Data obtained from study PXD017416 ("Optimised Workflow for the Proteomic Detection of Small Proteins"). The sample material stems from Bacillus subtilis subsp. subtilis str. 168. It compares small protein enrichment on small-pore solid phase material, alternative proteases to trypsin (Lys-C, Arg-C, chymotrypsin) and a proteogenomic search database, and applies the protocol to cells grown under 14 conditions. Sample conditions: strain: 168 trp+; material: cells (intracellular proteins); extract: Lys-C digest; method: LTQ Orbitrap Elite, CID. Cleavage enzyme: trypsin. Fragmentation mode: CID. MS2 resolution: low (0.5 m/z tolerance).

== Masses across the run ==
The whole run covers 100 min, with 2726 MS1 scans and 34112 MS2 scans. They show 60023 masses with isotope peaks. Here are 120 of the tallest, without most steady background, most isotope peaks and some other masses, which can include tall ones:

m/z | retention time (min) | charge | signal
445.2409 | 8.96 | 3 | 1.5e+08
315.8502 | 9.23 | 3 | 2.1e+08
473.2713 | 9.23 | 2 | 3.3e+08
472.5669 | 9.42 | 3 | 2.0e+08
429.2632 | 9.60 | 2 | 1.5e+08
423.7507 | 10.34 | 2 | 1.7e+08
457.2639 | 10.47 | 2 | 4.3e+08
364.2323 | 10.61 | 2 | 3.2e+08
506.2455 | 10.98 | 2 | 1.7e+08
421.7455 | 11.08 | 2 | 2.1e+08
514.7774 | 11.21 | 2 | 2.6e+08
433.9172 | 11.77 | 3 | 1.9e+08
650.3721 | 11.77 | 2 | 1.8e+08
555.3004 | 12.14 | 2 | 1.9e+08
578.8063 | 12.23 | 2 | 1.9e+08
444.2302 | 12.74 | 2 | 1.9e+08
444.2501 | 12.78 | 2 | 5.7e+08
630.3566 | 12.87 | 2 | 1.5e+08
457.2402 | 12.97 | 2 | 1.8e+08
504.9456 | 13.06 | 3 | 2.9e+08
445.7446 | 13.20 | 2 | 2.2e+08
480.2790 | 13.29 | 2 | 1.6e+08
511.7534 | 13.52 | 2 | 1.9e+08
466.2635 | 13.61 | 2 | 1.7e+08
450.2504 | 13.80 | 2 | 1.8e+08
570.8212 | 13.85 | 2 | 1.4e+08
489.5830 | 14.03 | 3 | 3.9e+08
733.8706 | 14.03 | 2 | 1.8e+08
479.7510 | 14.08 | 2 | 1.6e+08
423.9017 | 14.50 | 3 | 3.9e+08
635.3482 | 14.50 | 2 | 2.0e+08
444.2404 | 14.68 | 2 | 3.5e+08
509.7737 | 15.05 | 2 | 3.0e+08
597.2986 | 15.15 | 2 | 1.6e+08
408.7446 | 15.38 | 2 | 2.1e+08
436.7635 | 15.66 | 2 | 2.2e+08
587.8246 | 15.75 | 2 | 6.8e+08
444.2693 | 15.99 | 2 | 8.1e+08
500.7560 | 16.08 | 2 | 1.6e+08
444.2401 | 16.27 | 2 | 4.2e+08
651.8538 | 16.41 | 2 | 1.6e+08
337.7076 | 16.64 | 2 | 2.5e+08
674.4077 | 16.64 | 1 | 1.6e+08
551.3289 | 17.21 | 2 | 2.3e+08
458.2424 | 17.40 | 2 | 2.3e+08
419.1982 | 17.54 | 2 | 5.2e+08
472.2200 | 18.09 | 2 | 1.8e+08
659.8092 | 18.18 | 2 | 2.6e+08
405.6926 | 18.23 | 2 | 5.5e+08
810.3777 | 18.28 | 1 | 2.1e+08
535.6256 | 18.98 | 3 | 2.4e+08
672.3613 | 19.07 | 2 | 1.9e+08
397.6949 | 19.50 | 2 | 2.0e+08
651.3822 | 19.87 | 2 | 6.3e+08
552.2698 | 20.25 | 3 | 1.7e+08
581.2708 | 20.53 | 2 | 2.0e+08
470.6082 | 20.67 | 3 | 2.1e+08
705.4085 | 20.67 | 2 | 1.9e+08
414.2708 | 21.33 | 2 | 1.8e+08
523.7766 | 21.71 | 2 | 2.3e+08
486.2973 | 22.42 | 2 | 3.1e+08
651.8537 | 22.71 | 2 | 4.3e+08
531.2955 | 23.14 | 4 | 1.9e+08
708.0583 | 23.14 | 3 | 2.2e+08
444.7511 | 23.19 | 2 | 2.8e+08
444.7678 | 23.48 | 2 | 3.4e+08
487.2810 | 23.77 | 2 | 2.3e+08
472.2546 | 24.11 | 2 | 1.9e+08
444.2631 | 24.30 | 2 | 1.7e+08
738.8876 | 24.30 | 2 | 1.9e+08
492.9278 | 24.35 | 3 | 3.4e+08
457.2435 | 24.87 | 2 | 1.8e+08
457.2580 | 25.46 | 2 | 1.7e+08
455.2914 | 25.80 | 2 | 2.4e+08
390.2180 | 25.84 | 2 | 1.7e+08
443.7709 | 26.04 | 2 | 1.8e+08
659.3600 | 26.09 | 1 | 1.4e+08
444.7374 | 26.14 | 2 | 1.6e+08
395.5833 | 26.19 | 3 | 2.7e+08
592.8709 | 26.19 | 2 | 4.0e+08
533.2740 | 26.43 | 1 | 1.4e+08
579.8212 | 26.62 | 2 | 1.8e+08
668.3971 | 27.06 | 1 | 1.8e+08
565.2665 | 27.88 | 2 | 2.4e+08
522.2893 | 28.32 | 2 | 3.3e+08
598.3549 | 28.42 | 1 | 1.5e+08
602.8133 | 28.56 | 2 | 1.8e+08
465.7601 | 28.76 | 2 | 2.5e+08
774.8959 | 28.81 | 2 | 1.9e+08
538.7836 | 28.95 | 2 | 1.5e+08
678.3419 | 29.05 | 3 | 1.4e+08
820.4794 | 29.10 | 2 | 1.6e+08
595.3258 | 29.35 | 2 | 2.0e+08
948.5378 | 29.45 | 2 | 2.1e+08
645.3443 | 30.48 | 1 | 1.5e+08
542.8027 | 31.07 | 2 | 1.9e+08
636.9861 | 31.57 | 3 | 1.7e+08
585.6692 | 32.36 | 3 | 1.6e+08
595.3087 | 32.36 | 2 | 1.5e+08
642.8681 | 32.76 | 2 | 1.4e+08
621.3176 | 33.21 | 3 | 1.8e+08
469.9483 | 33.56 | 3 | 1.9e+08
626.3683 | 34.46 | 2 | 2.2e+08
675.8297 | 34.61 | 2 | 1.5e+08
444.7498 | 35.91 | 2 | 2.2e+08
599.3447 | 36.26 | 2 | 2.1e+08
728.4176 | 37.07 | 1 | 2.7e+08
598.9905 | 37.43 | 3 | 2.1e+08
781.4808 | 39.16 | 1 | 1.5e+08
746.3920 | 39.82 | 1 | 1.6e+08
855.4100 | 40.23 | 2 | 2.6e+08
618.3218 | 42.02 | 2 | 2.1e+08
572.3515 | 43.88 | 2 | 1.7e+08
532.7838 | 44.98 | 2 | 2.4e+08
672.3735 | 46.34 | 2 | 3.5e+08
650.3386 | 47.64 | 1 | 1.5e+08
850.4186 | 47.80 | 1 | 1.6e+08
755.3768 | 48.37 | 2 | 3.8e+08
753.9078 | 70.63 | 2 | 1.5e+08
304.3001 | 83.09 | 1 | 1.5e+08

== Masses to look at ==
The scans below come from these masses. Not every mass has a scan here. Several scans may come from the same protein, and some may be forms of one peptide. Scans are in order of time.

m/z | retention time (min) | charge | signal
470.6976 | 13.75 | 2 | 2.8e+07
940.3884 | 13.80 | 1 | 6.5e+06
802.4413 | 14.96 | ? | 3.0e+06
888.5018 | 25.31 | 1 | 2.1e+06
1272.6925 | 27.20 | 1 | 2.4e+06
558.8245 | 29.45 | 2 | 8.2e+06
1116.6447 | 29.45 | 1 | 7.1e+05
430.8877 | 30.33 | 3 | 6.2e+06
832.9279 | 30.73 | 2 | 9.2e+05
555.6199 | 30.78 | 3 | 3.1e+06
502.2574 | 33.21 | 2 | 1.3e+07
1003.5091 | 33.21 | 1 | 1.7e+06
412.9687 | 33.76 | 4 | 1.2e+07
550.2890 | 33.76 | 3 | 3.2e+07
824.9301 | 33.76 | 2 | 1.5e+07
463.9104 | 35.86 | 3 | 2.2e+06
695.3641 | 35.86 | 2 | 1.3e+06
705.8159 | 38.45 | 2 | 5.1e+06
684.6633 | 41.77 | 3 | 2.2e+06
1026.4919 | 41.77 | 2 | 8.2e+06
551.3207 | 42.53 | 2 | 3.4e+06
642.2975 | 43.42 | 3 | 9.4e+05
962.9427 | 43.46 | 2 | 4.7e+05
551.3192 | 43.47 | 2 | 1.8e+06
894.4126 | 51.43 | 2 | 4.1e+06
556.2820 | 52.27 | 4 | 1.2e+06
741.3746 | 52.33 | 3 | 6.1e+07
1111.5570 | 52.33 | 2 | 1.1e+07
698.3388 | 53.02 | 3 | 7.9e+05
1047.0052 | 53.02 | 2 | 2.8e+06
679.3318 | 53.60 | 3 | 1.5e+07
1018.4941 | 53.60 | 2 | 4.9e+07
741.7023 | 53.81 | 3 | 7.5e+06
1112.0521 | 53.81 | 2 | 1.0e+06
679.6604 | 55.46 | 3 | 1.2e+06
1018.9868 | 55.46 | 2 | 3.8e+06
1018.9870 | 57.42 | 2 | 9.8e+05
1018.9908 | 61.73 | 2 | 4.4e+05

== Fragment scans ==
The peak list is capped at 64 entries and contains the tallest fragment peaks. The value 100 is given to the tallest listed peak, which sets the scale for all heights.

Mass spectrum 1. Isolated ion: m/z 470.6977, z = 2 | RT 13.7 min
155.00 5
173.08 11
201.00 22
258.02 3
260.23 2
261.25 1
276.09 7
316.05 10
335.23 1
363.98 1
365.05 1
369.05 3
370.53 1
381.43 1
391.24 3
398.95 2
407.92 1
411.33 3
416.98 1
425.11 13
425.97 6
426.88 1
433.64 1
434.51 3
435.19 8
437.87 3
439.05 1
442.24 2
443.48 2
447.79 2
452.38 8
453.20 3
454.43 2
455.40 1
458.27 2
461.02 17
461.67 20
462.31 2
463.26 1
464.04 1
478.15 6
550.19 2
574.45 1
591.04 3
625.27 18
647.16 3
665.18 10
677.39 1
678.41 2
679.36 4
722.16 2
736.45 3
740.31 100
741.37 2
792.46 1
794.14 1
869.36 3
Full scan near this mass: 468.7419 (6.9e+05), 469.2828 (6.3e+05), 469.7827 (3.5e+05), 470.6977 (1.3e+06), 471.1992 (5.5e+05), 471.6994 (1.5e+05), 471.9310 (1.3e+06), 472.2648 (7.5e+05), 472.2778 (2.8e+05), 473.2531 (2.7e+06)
What each peak is:
173.08,a(2)
201.00,b(2)
258.02,y(2)-H2O
276.09,y(2)
316.05,b(3)
391.24,y(3)
435.19,y(7)^2 or a(4)
461.67,p-H2O^2
478.15,y(4)
625.27,y(5)
647.16,b(6)-H2O
665.18,b(6)
740.31,y(6)
741.37,y(6) M+1
869.36,y(7)
Proposed sequence: AEDFSDEK (prob. 99%)
From: UPF0435 protein YfkK (yfkK, O35019)

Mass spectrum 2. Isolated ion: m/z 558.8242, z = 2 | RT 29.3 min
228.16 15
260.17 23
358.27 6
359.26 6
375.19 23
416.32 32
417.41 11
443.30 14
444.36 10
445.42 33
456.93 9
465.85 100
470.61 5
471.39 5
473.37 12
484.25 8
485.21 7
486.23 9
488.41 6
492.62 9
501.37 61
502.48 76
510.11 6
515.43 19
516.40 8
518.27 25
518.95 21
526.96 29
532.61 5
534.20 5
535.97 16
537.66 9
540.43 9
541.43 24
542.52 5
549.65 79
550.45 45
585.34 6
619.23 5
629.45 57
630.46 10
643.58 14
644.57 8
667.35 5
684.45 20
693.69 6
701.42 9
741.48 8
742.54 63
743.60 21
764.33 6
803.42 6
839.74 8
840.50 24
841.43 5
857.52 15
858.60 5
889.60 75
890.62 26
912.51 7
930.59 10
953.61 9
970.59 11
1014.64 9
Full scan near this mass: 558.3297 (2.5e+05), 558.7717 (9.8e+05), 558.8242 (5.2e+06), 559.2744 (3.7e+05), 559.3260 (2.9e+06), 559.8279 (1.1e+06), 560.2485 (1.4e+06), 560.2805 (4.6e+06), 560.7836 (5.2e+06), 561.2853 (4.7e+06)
What each peak is:
228.16,b(2)
260.17,y(2)
358.27,b(3)-NH3
375.19,b(3)
416.32,y(4)
417.41,y(4) M+1
445.42,y(8)^2
471.39,b(4)-NH3
488.41,b(4)
502.48,y(9)^2
515.43,y(5)
516.40,y(5) M+1
549.65,p-H2O^2
585.34,b(5)-NH3
629.45,y(6)
630.46,y(6) M+1
684.45,b(6)-NH3
701.42,b(6)
741.48,b(7)-NH3
742.54,y(7)
743.60,y(7) M+1
840.50,b(8)-NH3
841.43,b(8)-NH3 M+1
857.52,b(8)
858.60,b(8) M+1
889.60,y(8)
890.62,y(8) M+1
953.61,b(9)-NH3
970.59,b(9)
Proposed sequence: LNM(+15.99)LNVGVIK (prob. 99%)
From: UPF0435 protein YfkK (yfkK, O35019)

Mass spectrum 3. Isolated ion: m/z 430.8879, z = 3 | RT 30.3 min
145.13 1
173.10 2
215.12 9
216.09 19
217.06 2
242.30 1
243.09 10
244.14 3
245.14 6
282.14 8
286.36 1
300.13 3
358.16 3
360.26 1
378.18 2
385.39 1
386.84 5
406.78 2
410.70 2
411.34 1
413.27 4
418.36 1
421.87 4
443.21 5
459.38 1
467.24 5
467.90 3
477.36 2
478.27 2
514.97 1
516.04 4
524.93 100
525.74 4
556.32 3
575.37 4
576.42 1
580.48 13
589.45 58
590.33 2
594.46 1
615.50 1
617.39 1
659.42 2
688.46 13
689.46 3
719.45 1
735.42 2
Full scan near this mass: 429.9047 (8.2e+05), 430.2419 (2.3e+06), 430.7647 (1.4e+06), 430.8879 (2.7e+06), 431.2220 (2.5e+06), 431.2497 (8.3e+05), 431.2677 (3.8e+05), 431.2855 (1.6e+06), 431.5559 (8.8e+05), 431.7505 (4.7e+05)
What each peak is:
215.12,a(2)
243.09,b(2)
358.16,b(3)
410.70,y(6)^2
443.21,y(3)
467.24,y(7)^2
524.93,y(8)^2
556.32,y(4)
580.48,y(9)-H2O^2
589.45,y(9)^2
Proposed sequence: IEDLTYLHRM (prob. 99%)
From: UPF0435 protein YfkK (yfkK, O35019)

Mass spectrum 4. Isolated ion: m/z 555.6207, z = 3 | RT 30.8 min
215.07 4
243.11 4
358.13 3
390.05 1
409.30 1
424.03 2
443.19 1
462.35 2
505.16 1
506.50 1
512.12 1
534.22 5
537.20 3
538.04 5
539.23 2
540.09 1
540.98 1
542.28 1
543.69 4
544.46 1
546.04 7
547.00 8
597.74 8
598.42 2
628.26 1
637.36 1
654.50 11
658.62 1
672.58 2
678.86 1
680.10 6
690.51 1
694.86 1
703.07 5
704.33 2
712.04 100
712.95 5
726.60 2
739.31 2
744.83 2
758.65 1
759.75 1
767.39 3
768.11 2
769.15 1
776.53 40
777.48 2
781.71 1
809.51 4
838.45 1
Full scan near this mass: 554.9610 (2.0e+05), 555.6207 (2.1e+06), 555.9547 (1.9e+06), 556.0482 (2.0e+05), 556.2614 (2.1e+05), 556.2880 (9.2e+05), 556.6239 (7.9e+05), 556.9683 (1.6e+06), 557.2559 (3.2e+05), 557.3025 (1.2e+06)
Relative to scan 3, this peptide measures about 374.20 Da heavier. The peaks in common include scan 3's b(2) and b(3). Shifted by that mass, divided by the ion's charge: that scan's y(6)^2 to 597.74 (y(9)^2 here), y(7)^2 to 654.50 (y(10)^2 here), y(8)^2 to 712.04 (y(11)^2 here), y(9)^2 to 776.53 (y(12)^2 here).
What each peak is:
215.07,a(2)
243.11,b(2)
358.13,b(3)
597.74,y(9)^2
654.50,y(10)^2
712.04,y(11)^2
767.39,y(12)-H2O^2
776.53,y(12)^2
Proposed sequence: IEDLTYLHRMVM(+15.99)K (prob. 55%); alternatively IEDLTYLHRM(+15.99)VMK (prob. 45%)
The doubt is over which residue is modified.
From: UPF0435 protein YfkK (yfkK, O35019)

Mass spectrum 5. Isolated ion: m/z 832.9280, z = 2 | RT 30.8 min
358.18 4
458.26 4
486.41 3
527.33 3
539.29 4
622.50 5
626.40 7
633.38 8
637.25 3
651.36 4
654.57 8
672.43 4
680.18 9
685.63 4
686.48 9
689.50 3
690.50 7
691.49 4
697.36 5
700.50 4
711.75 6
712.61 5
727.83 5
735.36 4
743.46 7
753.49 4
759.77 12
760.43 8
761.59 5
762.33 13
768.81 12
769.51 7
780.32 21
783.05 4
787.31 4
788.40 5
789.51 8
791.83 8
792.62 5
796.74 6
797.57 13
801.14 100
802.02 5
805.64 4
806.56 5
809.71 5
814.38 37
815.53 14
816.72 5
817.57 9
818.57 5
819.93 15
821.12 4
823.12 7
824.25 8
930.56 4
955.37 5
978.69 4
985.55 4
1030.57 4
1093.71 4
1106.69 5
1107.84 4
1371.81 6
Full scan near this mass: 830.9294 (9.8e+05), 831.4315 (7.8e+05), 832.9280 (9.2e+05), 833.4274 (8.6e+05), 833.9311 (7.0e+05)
Relative to scan 3, this peptide measures about 374.20 Da heavier. Shared peaks include that scan's b(3). Moved by the same mass, divided by the ion's charge: scan 3's y(3) to 817.57 (y(6) here), y(4) to 930.56 (y(7) here), y(7)^2 to 654.57 (y(10)^2 here).
What each peak is:
358.18,b(3)
654.57,y(10)^2
680.18,y(5)
686.48,b(11)^2
735.36,b(6)
759.77,b(12)^2
817.57,y(6)
818.57,y(6) M+1
824.25,p-H2O^2
930.56,y(7)
985.55,b(8)
1093.71,y(8)
1371.81,b(11)
Proposed sequence: IEDLTYLHRMVM(+15.99)K (prob. 85%)
From: UPF0435 protein YfkK (yfkK, O35019)

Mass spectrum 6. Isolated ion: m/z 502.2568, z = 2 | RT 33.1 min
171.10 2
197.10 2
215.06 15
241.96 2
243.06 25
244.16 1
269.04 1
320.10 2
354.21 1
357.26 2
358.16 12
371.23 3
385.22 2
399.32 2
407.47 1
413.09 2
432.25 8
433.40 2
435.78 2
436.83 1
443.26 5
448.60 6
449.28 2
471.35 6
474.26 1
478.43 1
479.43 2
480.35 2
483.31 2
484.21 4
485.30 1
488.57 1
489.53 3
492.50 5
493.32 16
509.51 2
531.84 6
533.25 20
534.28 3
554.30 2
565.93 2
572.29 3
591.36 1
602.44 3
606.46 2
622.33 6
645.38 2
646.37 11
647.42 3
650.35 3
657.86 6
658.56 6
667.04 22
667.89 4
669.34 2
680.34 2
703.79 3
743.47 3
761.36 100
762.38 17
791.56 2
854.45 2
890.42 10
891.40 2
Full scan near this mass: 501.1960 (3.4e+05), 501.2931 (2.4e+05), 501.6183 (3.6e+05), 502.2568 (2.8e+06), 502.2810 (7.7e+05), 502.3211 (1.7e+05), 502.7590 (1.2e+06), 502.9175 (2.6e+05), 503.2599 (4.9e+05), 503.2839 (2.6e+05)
What each peak is:
215.06,a(2)
243.06,b(2)
358.16,b(3)
432.25,y(3)
433.40,y(3) M+1
443.26,a(4)
471.35,b(4)
493.32,p-H2O^2
533.25,y(4)
534.28,y(4) M+1
572.29,b(5)
646.37,y(5)
647.42,y(5) M+1
743.47,y(6)-H2O
761.36,y(6)
762.38,y(6) M+1
890.42,y(7)
891.40,y(7) M+1
Proposed sequence: IEDLTYLH (prob. 99%)
From: UPF0435 protein YfkK (yfkK, O35019)

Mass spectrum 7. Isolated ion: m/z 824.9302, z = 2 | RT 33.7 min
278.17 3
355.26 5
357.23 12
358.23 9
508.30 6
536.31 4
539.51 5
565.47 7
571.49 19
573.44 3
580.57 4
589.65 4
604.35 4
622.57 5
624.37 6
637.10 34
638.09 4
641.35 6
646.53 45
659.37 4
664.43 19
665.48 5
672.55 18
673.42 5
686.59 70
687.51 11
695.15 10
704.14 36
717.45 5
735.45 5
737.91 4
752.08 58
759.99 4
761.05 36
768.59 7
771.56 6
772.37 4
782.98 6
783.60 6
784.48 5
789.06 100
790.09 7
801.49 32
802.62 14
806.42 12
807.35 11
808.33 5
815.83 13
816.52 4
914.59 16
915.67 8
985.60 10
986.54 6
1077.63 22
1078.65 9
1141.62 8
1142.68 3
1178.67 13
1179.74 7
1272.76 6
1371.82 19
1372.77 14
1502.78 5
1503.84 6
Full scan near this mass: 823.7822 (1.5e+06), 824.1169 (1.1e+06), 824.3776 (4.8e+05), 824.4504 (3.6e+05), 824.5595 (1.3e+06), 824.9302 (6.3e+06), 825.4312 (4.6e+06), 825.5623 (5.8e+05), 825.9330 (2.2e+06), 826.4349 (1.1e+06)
Against scan 5, the neutral mass is about 16.00 Da lighter. Shared peaks include that scan's b(3), b(6), b(8), b(11) and b(11)^2. Moved by the same mass, divided by the ion's charge: that scan's b(12)^2 to 752.08, y(5) to 664.43, y(6) to 801.49, y(7) to 914.59, y(8) to 1077.63.
What each peak is:
278.17,y(2)
358.23,b(3)
508.30,y(4)
539.51,y(8)^2
571.49,b(9)^2
637.10,b(10)^2
646.53,y(10)^2
664.43,y(5)
665.48,y(5) M+1
686.59,b(11)^2
695.15,y(11)-H2O^2
704.14,y(11)^2
717.45,b(6)-H2O
735.45,b(6)
752.08,b(12)^2
768.59,y(12)^2
801.49,y(6)
802.62,y(6) M+1
815.83,p-H2O^2
914.59,y(7)
915.67,y(7) M+1
985.60,b(8)
986.54,b(8) M+1
1077.63,y(8)
1078.65,y(8) M+1
1141.62,b(9)
1142.68,b(9) M+1
1178.67,y(9)
1179.74,y(9) M+1
1272.76,b(10)
1371.82,b(11)
1372.77,b(11) M+1
1502.78,b(12)
Proposed sequence: IEDLTYLHRMVMK (prob. 99%)
From: UPF0435 protein YfkK (yfkK, O35019)

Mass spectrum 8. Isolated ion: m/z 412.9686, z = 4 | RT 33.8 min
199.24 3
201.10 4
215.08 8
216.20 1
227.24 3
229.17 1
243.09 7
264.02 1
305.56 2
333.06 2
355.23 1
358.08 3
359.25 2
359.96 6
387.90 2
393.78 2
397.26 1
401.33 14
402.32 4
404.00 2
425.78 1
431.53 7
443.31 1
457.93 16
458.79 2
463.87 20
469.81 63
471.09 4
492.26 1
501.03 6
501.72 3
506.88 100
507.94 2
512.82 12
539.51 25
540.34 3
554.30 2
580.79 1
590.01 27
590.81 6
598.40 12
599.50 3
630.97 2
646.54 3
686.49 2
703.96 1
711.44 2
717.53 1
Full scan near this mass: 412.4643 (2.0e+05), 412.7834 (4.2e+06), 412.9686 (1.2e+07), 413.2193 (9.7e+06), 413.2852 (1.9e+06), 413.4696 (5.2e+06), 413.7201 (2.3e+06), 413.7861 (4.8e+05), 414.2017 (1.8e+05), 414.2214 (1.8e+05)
Same neutral mass as scan 7, at another charge and at about the same time. The peaks in common include scan 7's b(3), b(11)^2 and y(8)^2.
What each peak is:
215.08,a(2)
243.09,b(2)
358.08,b(3)
401.33,y(6)^2
457.93,y(7)^2
463.87,y(11)-H2O^3 or y(11)-NH3^3
469.81,y(11)^3
471.09,b(4)
512.82,y(12)^3
539.51,y(8)^2
554.30,b(5)-H2O
590.01,y(9)^2
686.49,b(11)^2
Proposed sequence: IEDLTYLHRMVMK (prob. 99%)
From: UPF0435 protein YfkK (yfkK, O35019)

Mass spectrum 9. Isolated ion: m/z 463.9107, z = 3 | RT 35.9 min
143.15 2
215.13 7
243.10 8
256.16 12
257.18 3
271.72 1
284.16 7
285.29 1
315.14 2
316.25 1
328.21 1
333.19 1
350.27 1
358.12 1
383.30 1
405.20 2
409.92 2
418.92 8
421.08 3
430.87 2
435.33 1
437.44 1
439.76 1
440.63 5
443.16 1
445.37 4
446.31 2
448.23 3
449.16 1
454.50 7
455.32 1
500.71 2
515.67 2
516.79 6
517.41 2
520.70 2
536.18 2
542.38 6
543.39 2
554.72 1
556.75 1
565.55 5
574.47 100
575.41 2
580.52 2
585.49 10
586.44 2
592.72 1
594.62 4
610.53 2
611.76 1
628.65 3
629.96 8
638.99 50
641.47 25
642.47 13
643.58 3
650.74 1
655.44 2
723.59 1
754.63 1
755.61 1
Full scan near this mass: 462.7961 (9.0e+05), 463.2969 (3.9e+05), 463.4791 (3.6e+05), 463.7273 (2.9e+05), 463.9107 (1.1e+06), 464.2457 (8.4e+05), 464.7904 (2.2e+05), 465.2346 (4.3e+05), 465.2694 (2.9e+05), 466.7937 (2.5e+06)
Relative to scan 3, the neutral mass is about 99.07 Da heavier. The peaks in common include that scan's b(2). Moved by the same mass, divided by the ion's charge: scan 3's y(3) to 542.38 (y(4) here), y(4) to 655.44 (y(5) here), y(7)^2 to 516.79 (y(8)^2 here), y(8)^2 to 574.47 (y(9)^2 here), y(9)^2 to 638.99 (y(10)^2 here).
What each peak is:
215.13,a(2)
243.10,b(2)
405.20,y(3)
409.92,y(6)^2
516.79,y(8)^2
542.38,y(4)
543.39,y(4) M+1
574.47,y(9)^2
629.96,y(10)-H2O^2
638.99,y(10)^2
655.44,y(5)
Proposed sequence: IEDLTYLHRMV (prob. 99%)
From: UPF0435 protein YfkK (yfkK, O35019)

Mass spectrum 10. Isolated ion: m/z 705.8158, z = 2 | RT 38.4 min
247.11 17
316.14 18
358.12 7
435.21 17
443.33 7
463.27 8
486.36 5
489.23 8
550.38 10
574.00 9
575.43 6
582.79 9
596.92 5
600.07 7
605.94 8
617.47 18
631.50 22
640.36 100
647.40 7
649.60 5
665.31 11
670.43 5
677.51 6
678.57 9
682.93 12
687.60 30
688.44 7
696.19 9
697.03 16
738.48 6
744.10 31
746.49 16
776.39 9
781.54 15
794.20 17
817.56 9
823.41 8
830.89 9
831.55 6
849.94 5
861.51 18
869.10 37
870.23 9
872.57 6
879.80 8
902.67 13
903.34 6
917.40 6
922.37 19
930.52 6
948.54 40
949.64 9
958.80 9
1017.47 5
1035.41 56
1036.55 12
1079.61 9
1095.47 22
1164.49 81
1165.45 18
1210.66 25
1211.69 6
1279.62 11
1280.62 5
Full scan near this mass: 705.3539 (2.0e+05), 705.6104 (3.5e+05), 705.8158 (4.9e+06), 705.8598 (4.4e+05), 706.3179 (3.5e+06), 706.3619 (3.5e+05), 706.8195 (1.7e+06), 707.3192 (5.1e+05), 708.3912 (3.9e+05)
Compared with scan 1, this peptide measures about 470.24 Da heavier. Shared peaks include scan 1's b(3) and b(6). Moved by the same mass: scan 1's y(2) to 746.49 (y(6) here), y(3) to 861.51 (y(7) here), y(4) to 948.54 (y(8) here), y(5) to 1095.47 (y(9) here), y(6) to 1210.66 (y(10) here).
What each peak is:
247.11,y(2)
316.14,b(3)
358.12,y(3)-H2O
435.21,a(4)
463.27,b(4)
489.23,y(4)
550.38,b(5)
582.79,b(10)^2
596.92,y(10)-H2O^2
605.94,y(10)^2
617.47,y(5)
640.36,b(11)^2
647.40,b(6)-H2O
665.31,b(6)
670.43,y(11)^2
697.03,p-H2O^2
746.49,y(6)
776.39,b(7)-H2O
794.20,b(7)
861.51,y(7)
922.37,b(8)
930.52,y(8)-H2O
948.54,y(8)
949.64,y(8) M+1
1017.47,b(9)-H2O
1035.41,b(9)
1036.55,b(9) M+1
1095.47,y(9)
1164.49,b(10)
1165.45,b(10) M+1
1210.66,y(10)
1211.69,y(10) M+1
1279.62,b(11)
1280.62,b(11) M+1
Proposed sequence: AEDFSDEKIEDL (prob. 99%)
From: UPF0435 protein YfkK (yfkK, O35019)

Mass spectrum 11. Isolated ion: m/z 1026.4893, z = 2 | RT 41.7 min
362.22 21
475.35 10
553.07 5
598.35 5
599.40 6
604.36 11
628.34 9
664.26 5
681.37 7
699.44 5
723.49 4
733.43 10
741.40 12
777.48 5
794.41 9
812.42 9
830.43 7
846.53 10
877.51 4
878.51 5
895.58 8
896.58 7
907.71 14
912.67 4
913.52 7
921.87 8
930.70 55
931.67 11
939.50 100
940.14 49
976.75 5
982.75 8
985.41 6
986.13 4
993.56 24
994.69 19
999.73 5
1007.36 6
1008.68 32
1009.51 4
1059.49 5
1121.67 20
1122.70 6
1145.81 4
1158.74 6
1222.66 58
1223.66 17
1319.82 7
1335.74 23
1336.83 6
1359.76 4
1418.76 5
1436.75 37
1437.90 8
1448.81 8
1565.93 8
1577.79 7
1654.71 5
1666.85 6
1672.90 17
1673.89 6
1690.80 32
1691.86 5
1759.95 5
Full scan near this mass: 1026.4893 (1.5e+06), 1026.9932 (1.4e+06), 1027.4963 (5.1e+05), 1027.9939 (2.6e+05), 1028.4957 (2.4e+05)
What each peak is:
362.22,y(3)
475.35,y(4)
598.35,b(6)-H2O
599.40,b(6)-NH3
604.36,y(5)
699.44,b(7)-H2O
733.43,y(6)
812.42,b(8)-H2O
830.43,b(8)
846.53,y(7)
913.52,b(9)-H2O
930.70,y(16)-H2O^2
939.50,y(16)^2
993.56,y(8)
994.69,y(8) M+1
1059.49,b(10)
1121.67,y(9)
1122.70,y(9) M+1
1222.66,y(10)
1223.66,y(10) M+1
1319.82,b(12)
1335.74,y(11)
1336.83,y(11) M+1
1418.76,y(12)-H2O
1436.75,y(12)
1437.90,y(12) M+1
1448.81,b(13)
1565.93,y(13)
1577.79,b(14)
1666.85,y(14)
1672.90,b(15)-H2O
1690.80,b(15)
1691.86,b(15) M+1
1759.95,b(16)-H2O
Proposed sequence: SSPNTETLTQM(+15.99)IEEISQK (prob. 99%)
From: UPF0435 protein YfkK (yfkK, O35019)

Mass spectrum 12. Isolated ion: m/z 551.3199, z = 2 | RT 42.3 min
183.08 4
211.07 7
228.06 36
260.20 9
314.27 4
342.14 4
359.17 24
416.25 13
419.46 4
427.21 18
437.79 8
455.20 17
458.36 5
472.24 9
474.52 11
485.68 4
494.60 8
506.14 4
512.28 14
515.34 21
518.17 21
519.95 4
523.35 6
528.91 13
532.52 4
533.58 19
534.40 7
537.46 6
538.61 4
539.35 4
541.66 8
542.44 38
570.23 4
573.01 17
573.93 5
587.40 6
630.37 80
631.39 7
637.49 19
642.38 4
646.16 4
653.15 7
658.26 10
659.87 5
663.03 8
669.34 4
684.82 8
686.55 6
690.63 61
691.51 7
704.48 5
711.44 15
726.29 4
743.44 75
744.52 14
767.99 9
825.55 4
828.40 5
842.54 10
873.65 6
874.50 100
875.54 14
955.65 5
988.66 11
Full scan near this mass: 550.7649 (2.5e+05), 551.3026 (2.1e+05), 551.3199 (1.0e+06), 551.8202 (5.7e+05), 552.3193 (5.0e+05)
Against scan 2, this peptide measures about 15.01 Da lighter. Shared peaks include that scan's b(2), y(2), y(4) and y(5). Shifted by that mass, divided by the ion's charge: scan 2's b(8) to 842.54, b(9) to 955.65, y(8) to 874.50, y(8)^2 to 437.79.
What each peak is:
211.07,b(2)-NH3
228.06,b(2)
260.20,y(2)
342.14,b(3)-NH3
359.17,b(3) or y(3)
416.25,y(4)
437.79,y(8)^2
455.20,b(4)-NH3
472.24,b(4)
515.34,y(5)
542.44,p-H2O^2
570.23,b(5)-NH3
587.40,b(5)
630.37,y(6)
631.39,y(6) M+1
669.34,b(6)-NH3
743.44,y(7)
744.52,y(7) M+1
842.54,b(8)
874.50,y(8)
875.54,y(8) M+1
955.65,b(9)
988.66,y(9)
Proposed sequence: LNMLN(+0.98)VGVIK (prob. 99%)
From: UPF0435 protein YfkK (yfkK, O35019)

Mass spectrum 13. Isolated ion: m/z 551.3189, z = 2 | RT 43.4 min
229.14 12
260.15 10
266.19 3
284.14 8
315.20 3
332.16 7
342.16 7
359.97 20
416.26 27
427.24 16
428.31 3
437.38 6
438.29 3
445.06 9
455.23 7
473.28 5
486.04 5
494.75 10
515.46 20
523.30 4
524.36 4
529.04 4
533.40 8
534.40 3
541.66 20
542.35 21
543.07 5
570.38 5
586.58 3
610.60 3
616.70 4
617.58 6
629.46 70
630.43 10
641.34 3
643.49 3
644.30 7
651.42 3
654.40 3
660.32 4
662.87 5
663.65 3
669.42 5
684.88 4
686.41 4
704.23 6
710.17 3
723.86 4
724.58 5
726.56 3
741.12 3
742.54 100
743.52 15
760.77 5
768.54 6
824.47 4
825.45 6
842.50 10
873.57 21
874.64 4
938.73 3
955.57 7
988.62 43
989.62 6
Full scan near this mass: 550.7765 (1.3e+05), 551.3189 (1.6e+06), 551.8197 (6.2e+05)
The same precursor as scan 12. A modification may sit on another residue here, which would move the fragments between the two sites. Shared peaks include that scan's b(8), b(9), y(2), y(4), y(5) and y(9).
What each peak is:
229.14,b(2)
260.15,y(2)
315.20,y(6)^2
332.16,a(3)
342.16,b(3)-H2O
416.26,y(4)
455.23,b(4)-H2O
473.28,b(4)
494.75,y(9)^2
515.46,y(5)
542.35,p-H2O^2
570.38,b(5)-NH3
629.46,y(6)
630.43,y(6) M+1
669.42,b(6)-NH3
686.41,b(6)
742.54,y(7)
824.47,b(8)-H2O
825.45,b(8)-NH3
842.50,b(8)
873.57,y(8)
874.64,y(8) M+1
955.57,b(9)
988.62,y(9)
989.62,y(9) M+1
Proposed sequence: LN(+0.98)MLNVGVIK (prob. 99%)
From: UPF0435 protein YfkK (yfkK, O35019)

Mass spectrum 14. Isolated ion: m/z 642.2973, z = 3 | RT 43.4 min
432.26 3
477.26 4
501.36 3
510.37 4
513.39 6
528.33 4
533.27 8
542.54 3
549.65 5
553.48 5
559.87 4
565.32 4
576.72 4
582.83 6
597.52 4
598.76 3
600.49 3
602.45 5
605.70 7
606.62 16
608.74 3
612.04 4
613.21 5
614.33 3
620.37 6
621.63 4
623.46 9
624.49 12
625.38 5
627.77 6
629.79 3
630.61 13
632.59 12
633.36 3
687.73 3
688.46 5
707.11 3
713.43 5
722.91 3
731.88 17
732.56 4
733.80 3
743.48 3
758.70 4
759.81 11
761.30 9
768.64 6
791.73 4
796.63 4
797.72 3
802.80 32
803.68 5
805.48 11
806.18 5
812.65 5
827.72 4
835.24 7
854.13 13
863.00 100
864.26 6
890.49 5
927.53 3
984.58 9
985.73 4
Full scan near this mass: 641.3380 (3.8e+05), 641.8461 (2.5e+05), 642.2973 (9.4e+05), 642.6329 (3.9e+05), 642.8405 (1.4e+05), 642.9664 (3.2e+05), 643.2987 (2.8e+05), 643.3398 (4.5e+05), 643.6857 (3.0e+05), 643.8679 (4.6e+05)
Compared with scan 6, this peptide measures about 921.37 Da heavier. The peaks in common include scan 6's y(3), y(4), y(6) and y(7).
What each peak is:
432.26,y(3)
533.27,y(4)
731.88,y(12)^2
761.30,y(6)
805.48,y(13)^2
854.13,y(14)-H2O^2
863.00,y(14)^2
890.49,y(7)
Proposed sequence: AEDFSDEKIEDLTYLH (prob. 99%)
From: UPF0435 protein YfkK (yfkK, O35019)

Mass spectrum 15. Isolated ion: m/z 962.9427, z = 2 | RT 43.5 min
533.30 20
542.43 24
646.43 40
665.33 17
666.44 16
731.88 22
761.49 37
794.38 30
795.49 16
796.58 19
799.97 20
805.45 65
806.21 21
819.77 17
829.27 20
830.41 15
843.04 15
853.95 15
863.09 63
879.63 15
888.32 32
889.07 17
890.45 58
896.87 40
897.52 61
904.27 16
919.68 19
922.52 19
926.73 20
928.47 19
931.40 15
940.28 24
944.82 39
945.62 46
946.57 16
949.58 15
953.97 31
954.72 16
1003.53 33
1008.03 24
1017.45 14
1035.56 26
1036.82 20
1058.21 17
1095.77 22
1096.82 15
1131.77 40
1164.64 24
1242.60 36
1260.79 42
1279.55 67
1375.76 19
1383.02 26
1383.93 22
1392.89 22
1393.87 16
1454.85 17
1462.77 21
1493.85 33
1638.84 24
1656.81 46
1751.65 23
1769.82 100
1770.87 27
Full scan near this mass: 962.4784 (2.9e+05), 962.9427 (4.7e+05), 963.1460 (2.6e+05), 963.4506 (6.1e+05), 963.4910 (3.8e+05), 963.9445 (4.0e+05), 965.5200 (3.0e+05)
Same neutral mass as scan 14, at another charge and at about the same time. Shared peaks include that scan's y(4), y(6), y(7), y(12)^2, y(13)^2 and y(14)^2.
What each peak is:
533.30,y(4)
646.43,y(5)
665.33,b(6)
731.88,y(12)^2
761.49,y(6)
794.38,b(7)
795.49,b(7) M+1
805.45,y(13)^2
863.09,y(14)^2
890.45,y(7)
922.52,b(8)
953.97,p-H2O^2
1003.53,y(8)
1017.45,b(9)-H2O
1035.56,b(9)
1131.77,y(9)
1164.64,b(10)
1260.79,y(10)
1279.55,b(11)
1375.76,y(11)
1392.89,b(12)
1393.87,b(12) M+1
1462.77,y(12)
1493.85,b(13)
1638.84,b(14)-H2O
1656.81,b(14)
1769.82,b(15)
1770.87,b(15) M+1
Proposed sequence: AEDFSDEKIEDLTYLH (prob. 99%)
From: UPF0435 protein YfkK (yfkK, O35019)

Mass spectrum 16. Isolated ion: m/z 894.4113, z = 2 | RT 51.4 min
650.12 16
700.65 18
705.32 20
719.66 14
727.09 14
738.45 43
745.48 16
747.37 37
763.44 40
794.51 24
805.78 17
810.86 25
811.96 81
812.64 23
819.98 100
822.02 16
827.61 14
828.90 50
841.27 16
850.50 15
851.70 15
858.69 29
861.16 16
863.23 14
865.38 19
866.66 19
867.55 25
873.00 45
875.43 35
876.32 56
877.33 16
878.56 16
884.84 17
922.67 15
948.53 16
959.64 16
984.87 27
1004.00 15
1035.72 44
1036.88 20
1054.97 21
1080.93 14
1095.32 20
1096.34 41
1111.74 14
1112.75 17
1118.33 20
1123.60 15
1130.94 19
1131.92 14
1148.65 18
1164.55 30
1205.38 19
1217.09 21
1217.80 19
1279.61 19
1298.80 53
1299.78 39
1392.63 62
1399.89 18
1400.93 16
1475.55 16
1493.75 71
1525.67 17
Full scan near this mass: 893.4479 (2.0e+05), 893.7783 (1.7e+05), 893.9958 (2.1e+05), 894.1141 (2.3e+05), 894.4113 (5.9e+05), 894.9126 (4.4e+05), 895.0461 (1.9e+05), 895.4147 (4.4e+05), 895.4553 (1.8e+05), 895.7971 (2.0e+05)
Compared with scan 15, the neutral mass is about 137.06 Da lighter. Shared peaks include that scan's b(9), b(10), b(11), b(12) and b(13). Moved by the same mass: that scan's y(8) to 866.66 (y(7) here), y(10) to 1123.60 (y(9) here).
What each peak is:
747.37,b(13)^2
794.51,b(7) or y(13)^2
828.90,b(14)^2
866.66,y(7)
1035.72,b(9)
1036.88,b(9) M+1
1123.60,y(9)
1164.55,b(10)
1279.61,b(11)
1392.63,b(12)
1493.75,b(13)
Proposed sequence: AEDFSDEKIEDLTYL (prob. 99%)
From: UPF0435 protein YfkK (yfkK, O35019)

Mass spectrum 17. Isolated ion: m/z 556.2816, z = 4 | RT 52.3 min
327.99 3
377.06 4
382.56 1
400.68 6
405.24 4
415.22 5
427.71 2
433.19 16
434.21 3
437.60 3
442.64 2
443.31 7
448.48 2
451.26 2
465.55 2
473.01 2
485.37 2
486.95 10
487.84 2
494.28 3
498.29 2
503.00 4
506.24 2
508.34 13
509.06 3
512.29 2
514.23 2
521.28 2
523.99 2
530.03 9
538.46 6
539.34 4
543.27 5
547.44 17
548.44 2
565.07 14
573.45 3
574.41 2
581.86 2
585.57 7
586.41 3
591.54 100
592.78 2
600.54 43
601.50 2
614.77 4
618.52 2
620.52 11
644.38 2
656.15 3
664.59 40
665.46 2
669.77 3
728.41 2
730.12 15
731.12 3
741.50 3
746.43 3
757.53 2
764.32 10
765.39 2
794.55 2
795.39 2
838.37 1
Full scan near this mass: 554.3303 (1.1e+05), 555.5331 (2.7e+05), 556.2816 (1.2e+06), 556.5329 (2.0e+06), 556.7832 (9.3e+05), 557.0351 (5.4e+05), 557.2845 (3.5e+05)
What each peak is:
433.19,b(4)-H2O
434.21,b(4)-H2O M+1
486.95,y(13)^3
508.34,y(9)^2
530.03,y(14)^3 or b(5)-H2O
565.07,y(10)^2
591.54,y(16)^3 or y(11)-H2O^2
600.54,y(11)^2
620.52,y(17)^3
664.59,y(12)^2
730.12,y(13)^2
764.32,b(7)
765.39,b(7) M+1
794.55,y(14)^2
Proposed sequence: ESFSPSEMQAIAQELASLRK (prob. 99%)
From: UPF0435 protein YfkK (yfkK, O35019)

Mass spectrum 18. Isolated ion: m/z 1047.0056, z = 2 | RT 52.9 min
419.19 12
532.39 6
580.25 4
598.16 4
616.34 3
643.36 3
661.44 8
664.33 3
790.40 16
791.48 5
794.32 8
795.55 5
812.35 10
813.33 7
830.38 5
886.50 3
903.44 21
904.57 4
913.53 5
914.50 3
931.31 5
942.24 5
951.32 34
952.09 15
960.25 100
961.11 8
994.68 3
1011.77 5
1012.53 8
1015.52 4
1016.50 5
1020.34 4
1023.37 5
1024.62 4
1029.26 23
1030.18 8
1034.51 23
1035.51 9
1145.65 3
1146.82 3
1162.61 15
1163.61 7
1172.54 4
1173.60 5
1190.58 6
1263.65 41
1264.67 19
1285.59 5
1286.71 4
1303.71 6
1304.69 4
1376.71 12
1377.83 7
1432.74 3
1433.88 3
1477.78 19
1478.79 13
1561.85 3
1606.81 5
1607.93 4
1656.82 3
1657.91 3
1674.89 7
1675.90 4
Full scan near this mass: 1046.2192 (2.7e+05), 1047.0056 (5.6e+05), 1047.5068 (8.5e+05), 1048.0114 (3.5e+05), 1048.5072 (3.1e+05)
What each peak is: none made
Proposed sequence: unknown

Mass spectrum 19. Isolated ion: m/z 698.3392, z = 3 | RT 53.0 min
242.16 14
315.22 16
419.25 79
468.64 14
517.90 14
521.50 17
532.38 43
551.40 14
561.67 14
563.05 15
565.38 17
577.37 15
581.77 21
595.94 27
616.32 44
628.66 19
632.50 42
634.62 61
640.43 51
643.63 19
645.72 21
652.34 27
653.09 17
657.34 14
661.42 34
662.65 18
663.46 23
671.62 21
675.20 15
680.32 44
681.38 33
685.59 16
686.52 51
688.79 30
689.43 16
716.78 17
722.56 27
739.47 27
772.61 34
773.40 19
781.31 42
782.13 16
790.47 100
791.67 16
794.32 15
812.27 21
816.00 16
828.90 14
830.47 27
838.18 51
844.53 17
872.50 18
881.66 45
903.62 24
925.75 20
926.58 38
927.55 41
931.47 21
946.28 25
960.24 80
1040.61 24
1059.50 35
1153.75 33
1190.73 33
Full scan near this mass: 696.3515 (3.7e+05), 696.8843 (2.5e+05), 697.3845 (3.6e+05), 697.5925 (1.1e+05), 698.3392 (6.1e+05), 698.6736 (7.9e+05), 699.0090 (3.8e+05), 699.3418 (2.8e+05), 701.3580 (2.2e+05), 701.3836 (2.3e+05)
What each peak is: none made
Proposed sequence: no confident match

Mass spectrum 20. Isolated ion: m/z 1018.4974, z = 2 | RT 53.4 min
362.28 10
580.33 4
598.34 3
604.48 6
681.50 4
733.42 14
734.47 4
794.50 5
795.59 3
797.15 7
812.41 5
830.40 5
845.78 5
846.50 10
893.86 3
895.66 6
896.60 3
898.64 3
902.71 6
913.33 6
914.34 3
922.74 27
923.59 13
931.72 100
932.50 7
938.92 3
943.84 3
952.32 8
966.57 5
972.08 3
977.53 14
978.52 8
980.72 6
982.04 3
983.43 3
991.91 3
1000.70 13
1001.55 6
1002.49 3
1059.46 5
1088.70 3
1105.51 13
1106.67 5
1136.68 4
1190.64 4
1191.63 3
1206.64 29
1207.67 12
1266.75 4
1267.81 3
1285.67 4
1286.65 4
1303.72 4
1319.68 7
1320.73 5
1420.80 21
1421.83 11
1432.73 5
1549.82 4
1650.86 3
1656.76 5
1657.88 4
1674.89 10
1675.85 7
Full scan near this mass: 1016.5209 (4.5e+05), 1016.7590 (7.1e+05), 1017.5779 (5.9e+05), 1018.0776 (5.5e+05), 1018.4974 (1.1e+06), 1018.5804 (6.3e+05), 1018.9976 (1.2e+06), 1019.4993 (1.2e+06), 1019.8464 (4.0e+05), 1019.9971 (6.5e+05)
Relative to scan 11, this peptide measures about 15.98 Da lighter. Shared peaks include that scan's b(8), b(10), y(3), y(5), y(6) and y(7). Moved by the same mass: scan 11's b(12) to 1303.72, b(13) to 1432.73, b(15) to 1674.89, y(8) to 977.53, y(9) to 1105.51.
What each peak is:
362.28,y(3)
598.34,b(6)-H2O
604.48,y(5)
733.42,y(6)
734.47,y(6) M+1
812.41,b(8)-H2O
830.40,b(8)
846.50,y(7)
922.74,y(16)-H2O^2
931.72,y(16)^2
977.53,y(8)
978.52,y(8) M+1
1059.46,b(10)
1105.51,y(9)
1106.67,y(9) M+1
1190.64,b(11)
1191.63,b(11) M+1
1206.64,y(10)
1207.67,y(10) M+1
1285.67,b(12)-H2O
1303.72,b(12)
1319.68,y(11)
1320.73,y(11) M+1
1420.80,y(12)
1421.83,y(12) M+1
1432.73,b(13)
1549.82,y(13)
1650.86,y(14)
1656.76,b(15)-H2O
1674.89,b(15)
1675.85,b(15) M+1
Proposed sequence: SSPNTETLTQMIEEISQK (prob. 99%)
From: UPF0435 protein YfkK (yfkK, O35019)

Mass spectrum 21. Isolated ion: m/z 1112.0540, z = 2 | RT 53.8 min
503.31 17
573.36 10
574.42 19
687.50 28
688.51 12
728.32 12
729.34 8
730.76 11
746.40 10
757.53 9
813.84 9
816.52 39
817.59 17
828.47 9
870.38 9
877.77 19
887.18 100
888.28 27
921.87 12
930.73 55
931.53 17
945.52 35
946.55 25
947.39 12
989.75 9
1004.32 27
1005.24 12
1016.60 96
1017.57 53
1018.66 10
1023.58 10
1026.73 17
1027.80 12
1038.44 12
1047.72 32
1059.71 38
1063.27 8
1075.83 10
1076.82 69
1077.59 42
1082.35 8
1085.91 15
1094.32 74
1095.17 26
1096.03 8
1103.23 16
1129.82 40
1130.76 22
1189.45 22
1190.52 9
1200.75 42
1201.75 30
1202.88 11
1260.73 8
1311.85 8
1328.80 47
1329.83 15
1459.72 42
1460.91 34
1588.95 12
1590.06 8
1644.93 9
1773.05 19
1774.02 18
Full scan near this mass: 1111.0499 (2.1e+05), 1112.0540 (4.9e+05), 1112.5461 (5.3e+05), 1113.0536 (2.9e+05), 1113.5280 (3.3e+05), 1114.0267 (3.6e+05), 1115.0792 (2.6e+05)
What each peak is:
503.31,y(4)
574.42,y(5)
687.50,y(6)
688.51,y(6) M+1
746.40,b(7)-H2O
816.52,y(7)
817.59,y(7) M+1
887.18,y(16)^2
930.73,y(17)^2
945.52,y(8)
946.55,y(8) M+1
1004.32,y(18)^2
1016.60,y(9)
1017.57,y(9) M+1
1023.58,b(9)
1047.72,y(19)^2
1103.23,p-H2O^2
1129.82,y(10)
1130.76,y(10) M+1
1189.45,b(11)-H2O
1200.75,y(11)
1201.75,y(11) M+1
1311.85,y(12)-NH3
1328.80,y(12)
1329.83,y(12) M+1
1459.72,y(13)
1460.91,y(13) M+1
1588.95,y(14)
1590.06,y(14) M+1
1773.05,y(16)
1774.02,y(16) M+1
Proposed sequence: ESFSPSEMQAIAQ(+0.98)ELASLRK (prob. 98%)
From: UPF0435 protein YfkK (yfkK, O35019)

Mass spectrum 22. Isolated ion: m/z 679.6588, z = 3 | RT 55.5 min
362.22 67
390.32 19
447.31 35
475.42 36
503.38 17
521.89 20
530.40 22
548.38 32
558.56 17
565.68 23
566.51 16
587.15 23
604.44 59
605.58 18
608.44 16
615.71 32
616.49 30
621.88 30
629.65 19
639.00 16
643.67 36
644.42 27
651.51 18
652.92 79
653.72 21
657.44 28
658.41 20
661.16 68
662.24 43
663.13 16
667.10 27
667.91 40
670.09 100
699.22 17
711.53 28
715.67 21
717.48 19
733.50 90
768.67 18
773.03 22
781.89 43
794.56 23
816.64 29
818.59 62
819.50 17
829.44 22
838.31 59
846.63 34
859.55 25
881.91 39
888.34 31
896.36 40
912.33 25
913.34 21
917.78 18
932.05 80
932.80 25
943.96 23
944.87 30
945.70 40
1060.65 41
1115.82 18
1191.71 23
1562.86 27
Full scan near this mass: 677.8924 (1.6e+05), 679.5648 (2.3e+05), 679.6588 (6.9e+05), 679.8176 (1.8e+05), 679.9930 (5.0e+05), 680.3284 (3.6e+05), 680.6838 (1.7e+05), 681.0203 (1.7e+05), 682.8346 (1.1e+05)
Against scan 20, this peptide measures about 0.97 Da heavier. Recurring here: scan 20's y(3), y(5), y(6), y(7) and y(16)^2.
What each peak is:
362.22,y(3)
475.42,y(4)
521.89,b(10)-H2O^2
604.44,y(5)
605.58,y(5) M+1
652.92,b(12)^2
661.16,y(11)^2
711.53,y(12)^2
717.48,b(7) or b(13)^2
733.50,y(6)
773.03,b(14)-H2O^2
781.89,b(14)^2
838.31,b(15)^2
846.63,y(7)
881.91,b(16)^2
932.05,y(16)^2
1060.65,b(10)
1191.71,b(11)
1562.86,b(14)
Proposed sequence: SSPNTETLTQ(+0.98)MIEEISQK (prob. 95%)
From: UPF0435 protein YfkK (yfkK, O35019)

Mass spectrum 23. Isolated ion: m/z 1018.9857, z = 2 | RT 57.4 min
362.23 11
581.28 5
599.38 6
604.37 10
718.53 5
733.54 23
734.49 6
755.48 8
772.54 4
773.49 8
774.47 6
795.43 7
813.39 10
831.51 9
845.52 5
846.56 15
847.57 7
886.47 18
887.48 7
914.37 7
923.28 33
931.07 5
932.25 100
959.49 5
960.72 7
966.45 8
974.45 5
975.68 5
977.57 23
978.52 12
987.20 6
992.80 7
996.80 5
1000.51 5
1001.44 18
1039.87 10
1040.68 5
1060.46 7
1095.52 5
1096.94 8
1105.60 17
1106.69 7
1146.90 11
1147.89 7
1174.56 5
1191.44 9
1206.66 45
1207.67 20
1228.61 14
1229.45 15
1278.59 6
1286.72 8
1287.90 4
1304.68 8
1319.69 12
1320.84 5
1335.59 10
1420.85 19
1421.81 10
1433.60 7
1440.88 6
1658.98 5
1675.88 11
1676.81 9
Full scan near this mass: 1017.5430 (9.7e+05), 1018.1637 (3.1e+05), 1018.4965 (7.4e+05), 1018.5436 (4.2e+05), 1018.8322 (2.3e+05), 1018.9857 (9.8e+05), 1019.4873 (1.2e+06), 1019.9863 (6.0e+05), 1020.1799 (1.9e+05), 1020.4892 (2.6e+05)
The same neutral mass as scan 22, in a different charge state, but 2 min later. A modification may sit on another residue here, which would move the fragments between the two sites. Shared peaks include scan 22's b(10), b(11), y(3), y(5), y(6) and y(7).
What each peak is:
362.23,y(3)
599.38,b(6)-H2O
604.37,y(5)
718.53,b(7)
733.54,y(6)
734.49,y(6) M+1
813.39,b(8)-H2O
831.51,b(8)
846.56,y(7)
847.57,y(7) M+1
914.37,b(9)-H2O
923.28,y(16)-H2O^2
932.25,y(16)^2 or b(9)
959.49,y(8)-H2O
975.68,y(17)^2
977.57,y(8)
978.52,y(8) M+1
1060.46,b(10)
1105.60,y(9)
1106.69,y(9) M+1
1174.56,b(11)-NH3
1191.44,b(11)
1206.66,y(10)
1207.67,y(10) M+1
1286.72,b(12)-H2O
1287.90,b(12)-H2O M+1
1304.68,b(12)
1319.69,y(11)
1320.84,y(11) M+1
1420.85,y(12)
1421.81,y(12) M+1
1433.60,b(13)
1658.98,b(15)-NH3
1675.88,b(15)
1676.81,b(15) M+1
Proposed sequence: SSPN(+0.98)TETLTQMIEEISQK (prob. 90%)
From: UPF0435 protein YfkK (yfkK, O35019)

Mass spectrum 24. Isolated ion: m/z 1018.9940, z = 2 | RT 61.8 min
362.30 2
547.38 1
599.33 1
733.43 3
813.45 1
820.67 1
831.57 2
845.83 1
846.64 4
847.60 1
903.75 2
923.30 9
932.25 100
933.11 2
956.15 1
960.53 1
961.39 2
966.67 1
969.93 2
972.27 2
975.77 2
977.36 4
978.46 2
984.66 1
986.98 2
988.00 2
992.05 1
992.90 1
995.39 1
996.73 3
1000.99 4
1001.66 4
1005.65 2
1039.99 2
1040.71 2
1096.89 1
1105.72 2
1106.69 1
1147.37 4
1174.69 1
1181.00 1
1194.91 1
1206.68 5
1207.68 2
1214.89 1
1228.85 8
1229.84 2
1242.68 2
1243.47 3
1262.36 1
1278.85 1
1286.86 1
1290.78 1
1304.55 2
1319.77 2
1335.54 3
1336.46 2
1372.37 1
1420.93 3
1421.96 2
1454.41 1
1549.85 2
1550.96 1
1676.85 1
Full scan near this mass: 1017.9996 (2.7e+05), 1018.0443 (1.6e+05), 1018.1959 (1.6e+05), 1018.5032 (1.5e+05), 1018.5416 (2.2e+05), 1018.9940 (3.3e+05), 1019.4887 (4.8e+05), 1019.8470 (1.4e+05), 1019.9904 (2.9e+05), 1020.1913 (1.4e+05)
The same precursor as scan 23, but 4 min later. Recurring here: that scan's y(6), y(7), y(8), y(9), y(10), y(11) and y(12).
What each peak is:
733.43,y(6)
846.64,y(7)
847.60,y(7) M+1
923.30,y(16)-H2O^2
932.25,y(16)^2
977.36,y(8)
978.46,y(8) M+1
1105.72,y(9)
1106.69,y(9) M+1
1206.68,y(10)
1207.68,y(10) M+1
1319.77,y(11)
1420.93,y(12)
1421.96,y(12) M+1
1549.85,y(13)
1550.96,y(13) M+1
Proposed sequence: SSPN(+0.98)TETLTQMIEEISQK (prob. 75%)
From: UPF0435 protein YfkK (yfkK, O35019), if the peptide is right

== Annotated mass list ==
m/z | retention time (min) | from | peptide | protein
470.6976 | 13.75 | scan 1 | AEDFSDEK | yfkK
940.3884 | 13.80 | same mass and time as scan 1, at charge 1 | AEDFSDEK | yfkK
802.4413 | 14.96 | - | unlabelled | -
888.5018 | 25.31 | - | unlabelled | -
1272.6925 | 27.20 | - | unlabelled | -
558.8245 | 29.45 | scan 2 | LNM(+15.99)LNVGVIK | yfkK
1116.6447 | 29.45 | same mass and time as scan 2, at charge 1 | LNM(+15.99)LNVGVIK | yfkK
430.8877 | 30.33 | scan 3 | IEDLTYLHRM | yfkK
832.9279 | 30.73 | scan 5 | IEDLTYLHRMVM(+15.99)K | yfkK
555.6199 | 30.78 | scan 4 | IEDLTYLHRMVM(+15.99)K (site uncertain) | yfkK
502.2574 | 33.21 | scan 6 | IEDLTYLH | yfkK
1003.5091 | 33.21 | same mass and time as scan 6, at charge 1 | IEDLTYLH | yfkK
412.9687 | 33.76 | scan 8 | IEDLTYLHRMVMK | yfkK
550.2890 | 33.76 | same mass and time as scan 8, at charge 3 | IEDLTYLHRMVMK | yfkK
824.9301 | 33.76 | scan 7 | IEDLTYLHRMVMK | yfkK
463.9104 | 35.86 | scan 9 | IEDLTYLHRMV | yfkK
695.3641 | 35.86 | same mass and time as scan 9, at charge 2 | IEDLTYLHRMV | yfkK
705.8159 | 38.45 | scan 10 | AEDFSDEKIEDL | yfkK
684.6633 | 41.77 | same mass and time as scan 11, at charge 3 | SSPNTETLTQM(+15.99)IEEISQK | yfkK
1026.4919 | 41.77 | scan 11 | SSPNTETLTQM(+15.99)IEEISQK | yfkK
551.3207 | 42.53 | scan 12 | LNMLN(+0.98)VGVIK | yfkK
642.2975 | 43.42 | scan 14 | AEDFSDEKIEDLTYLH | yfkK
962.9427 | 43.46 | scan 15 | AEDFSDEKIEDLTYLH | yfkK
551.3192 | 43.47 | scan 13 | LN(+0.98)MLNVGVIK | yfkK
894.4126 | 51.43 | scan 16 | AEDFSDEKIEDLTYL | yfkK
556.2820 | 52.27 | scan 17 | ESFSPSEMQAIAQELASLRK | yfkK
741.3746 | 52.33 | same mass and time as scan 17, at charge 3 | ESFSPSEMQAIAQELASLRK | yfkK
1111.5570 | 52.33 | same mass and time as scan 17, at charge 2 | ESFSPSEMQAIAQELASLRK | yfkK
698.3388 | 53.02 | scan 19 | unlabelled | -
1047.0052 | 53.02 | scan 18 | unlabelled | -
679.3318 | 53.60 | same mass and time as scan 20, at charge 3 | SSPNTETLTQMIEEISQK | yfkK
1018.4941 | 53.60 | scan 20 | SSPNTETLTQMIEEISQK | yfkK
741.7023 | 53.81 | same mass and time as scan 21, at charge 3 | ESFSPSEMQAIAQ(+0.98)ELASLRK | yfkK
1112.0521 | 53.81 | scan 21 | ESFSPSEMQAIAQ(+0.98)ELASLRK | yfkK
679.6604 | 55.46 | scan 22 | SSPNTETLTQ(+0.98)MIEEISQK | yfkK
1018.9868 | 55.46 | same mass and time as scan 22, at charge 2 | SSPNTETLTQ(+0.98)MIEEISQK | yfkK
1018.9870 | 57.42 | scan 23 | SSPN(+0.98)TETLTQMIEEISQK | yfkK
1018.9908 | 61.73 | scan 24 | SSPN(+0.98)TETLTQMIEEISQK (uncertain) | yfkK, if the peptide is right

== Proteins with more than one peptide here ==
- Scans 1, 2, 3, 4, 5, 6, 7, 8, 9, 10, 11, 12, 13, 14, 15, 16, 17, 20, 21, 22 and 23: 11 peptides of UPF0435 protein YfkK (yfkK, O35019). These scans cover residues 2-50 and 52-71 of its 71 residues. Scan 24 may belong here too.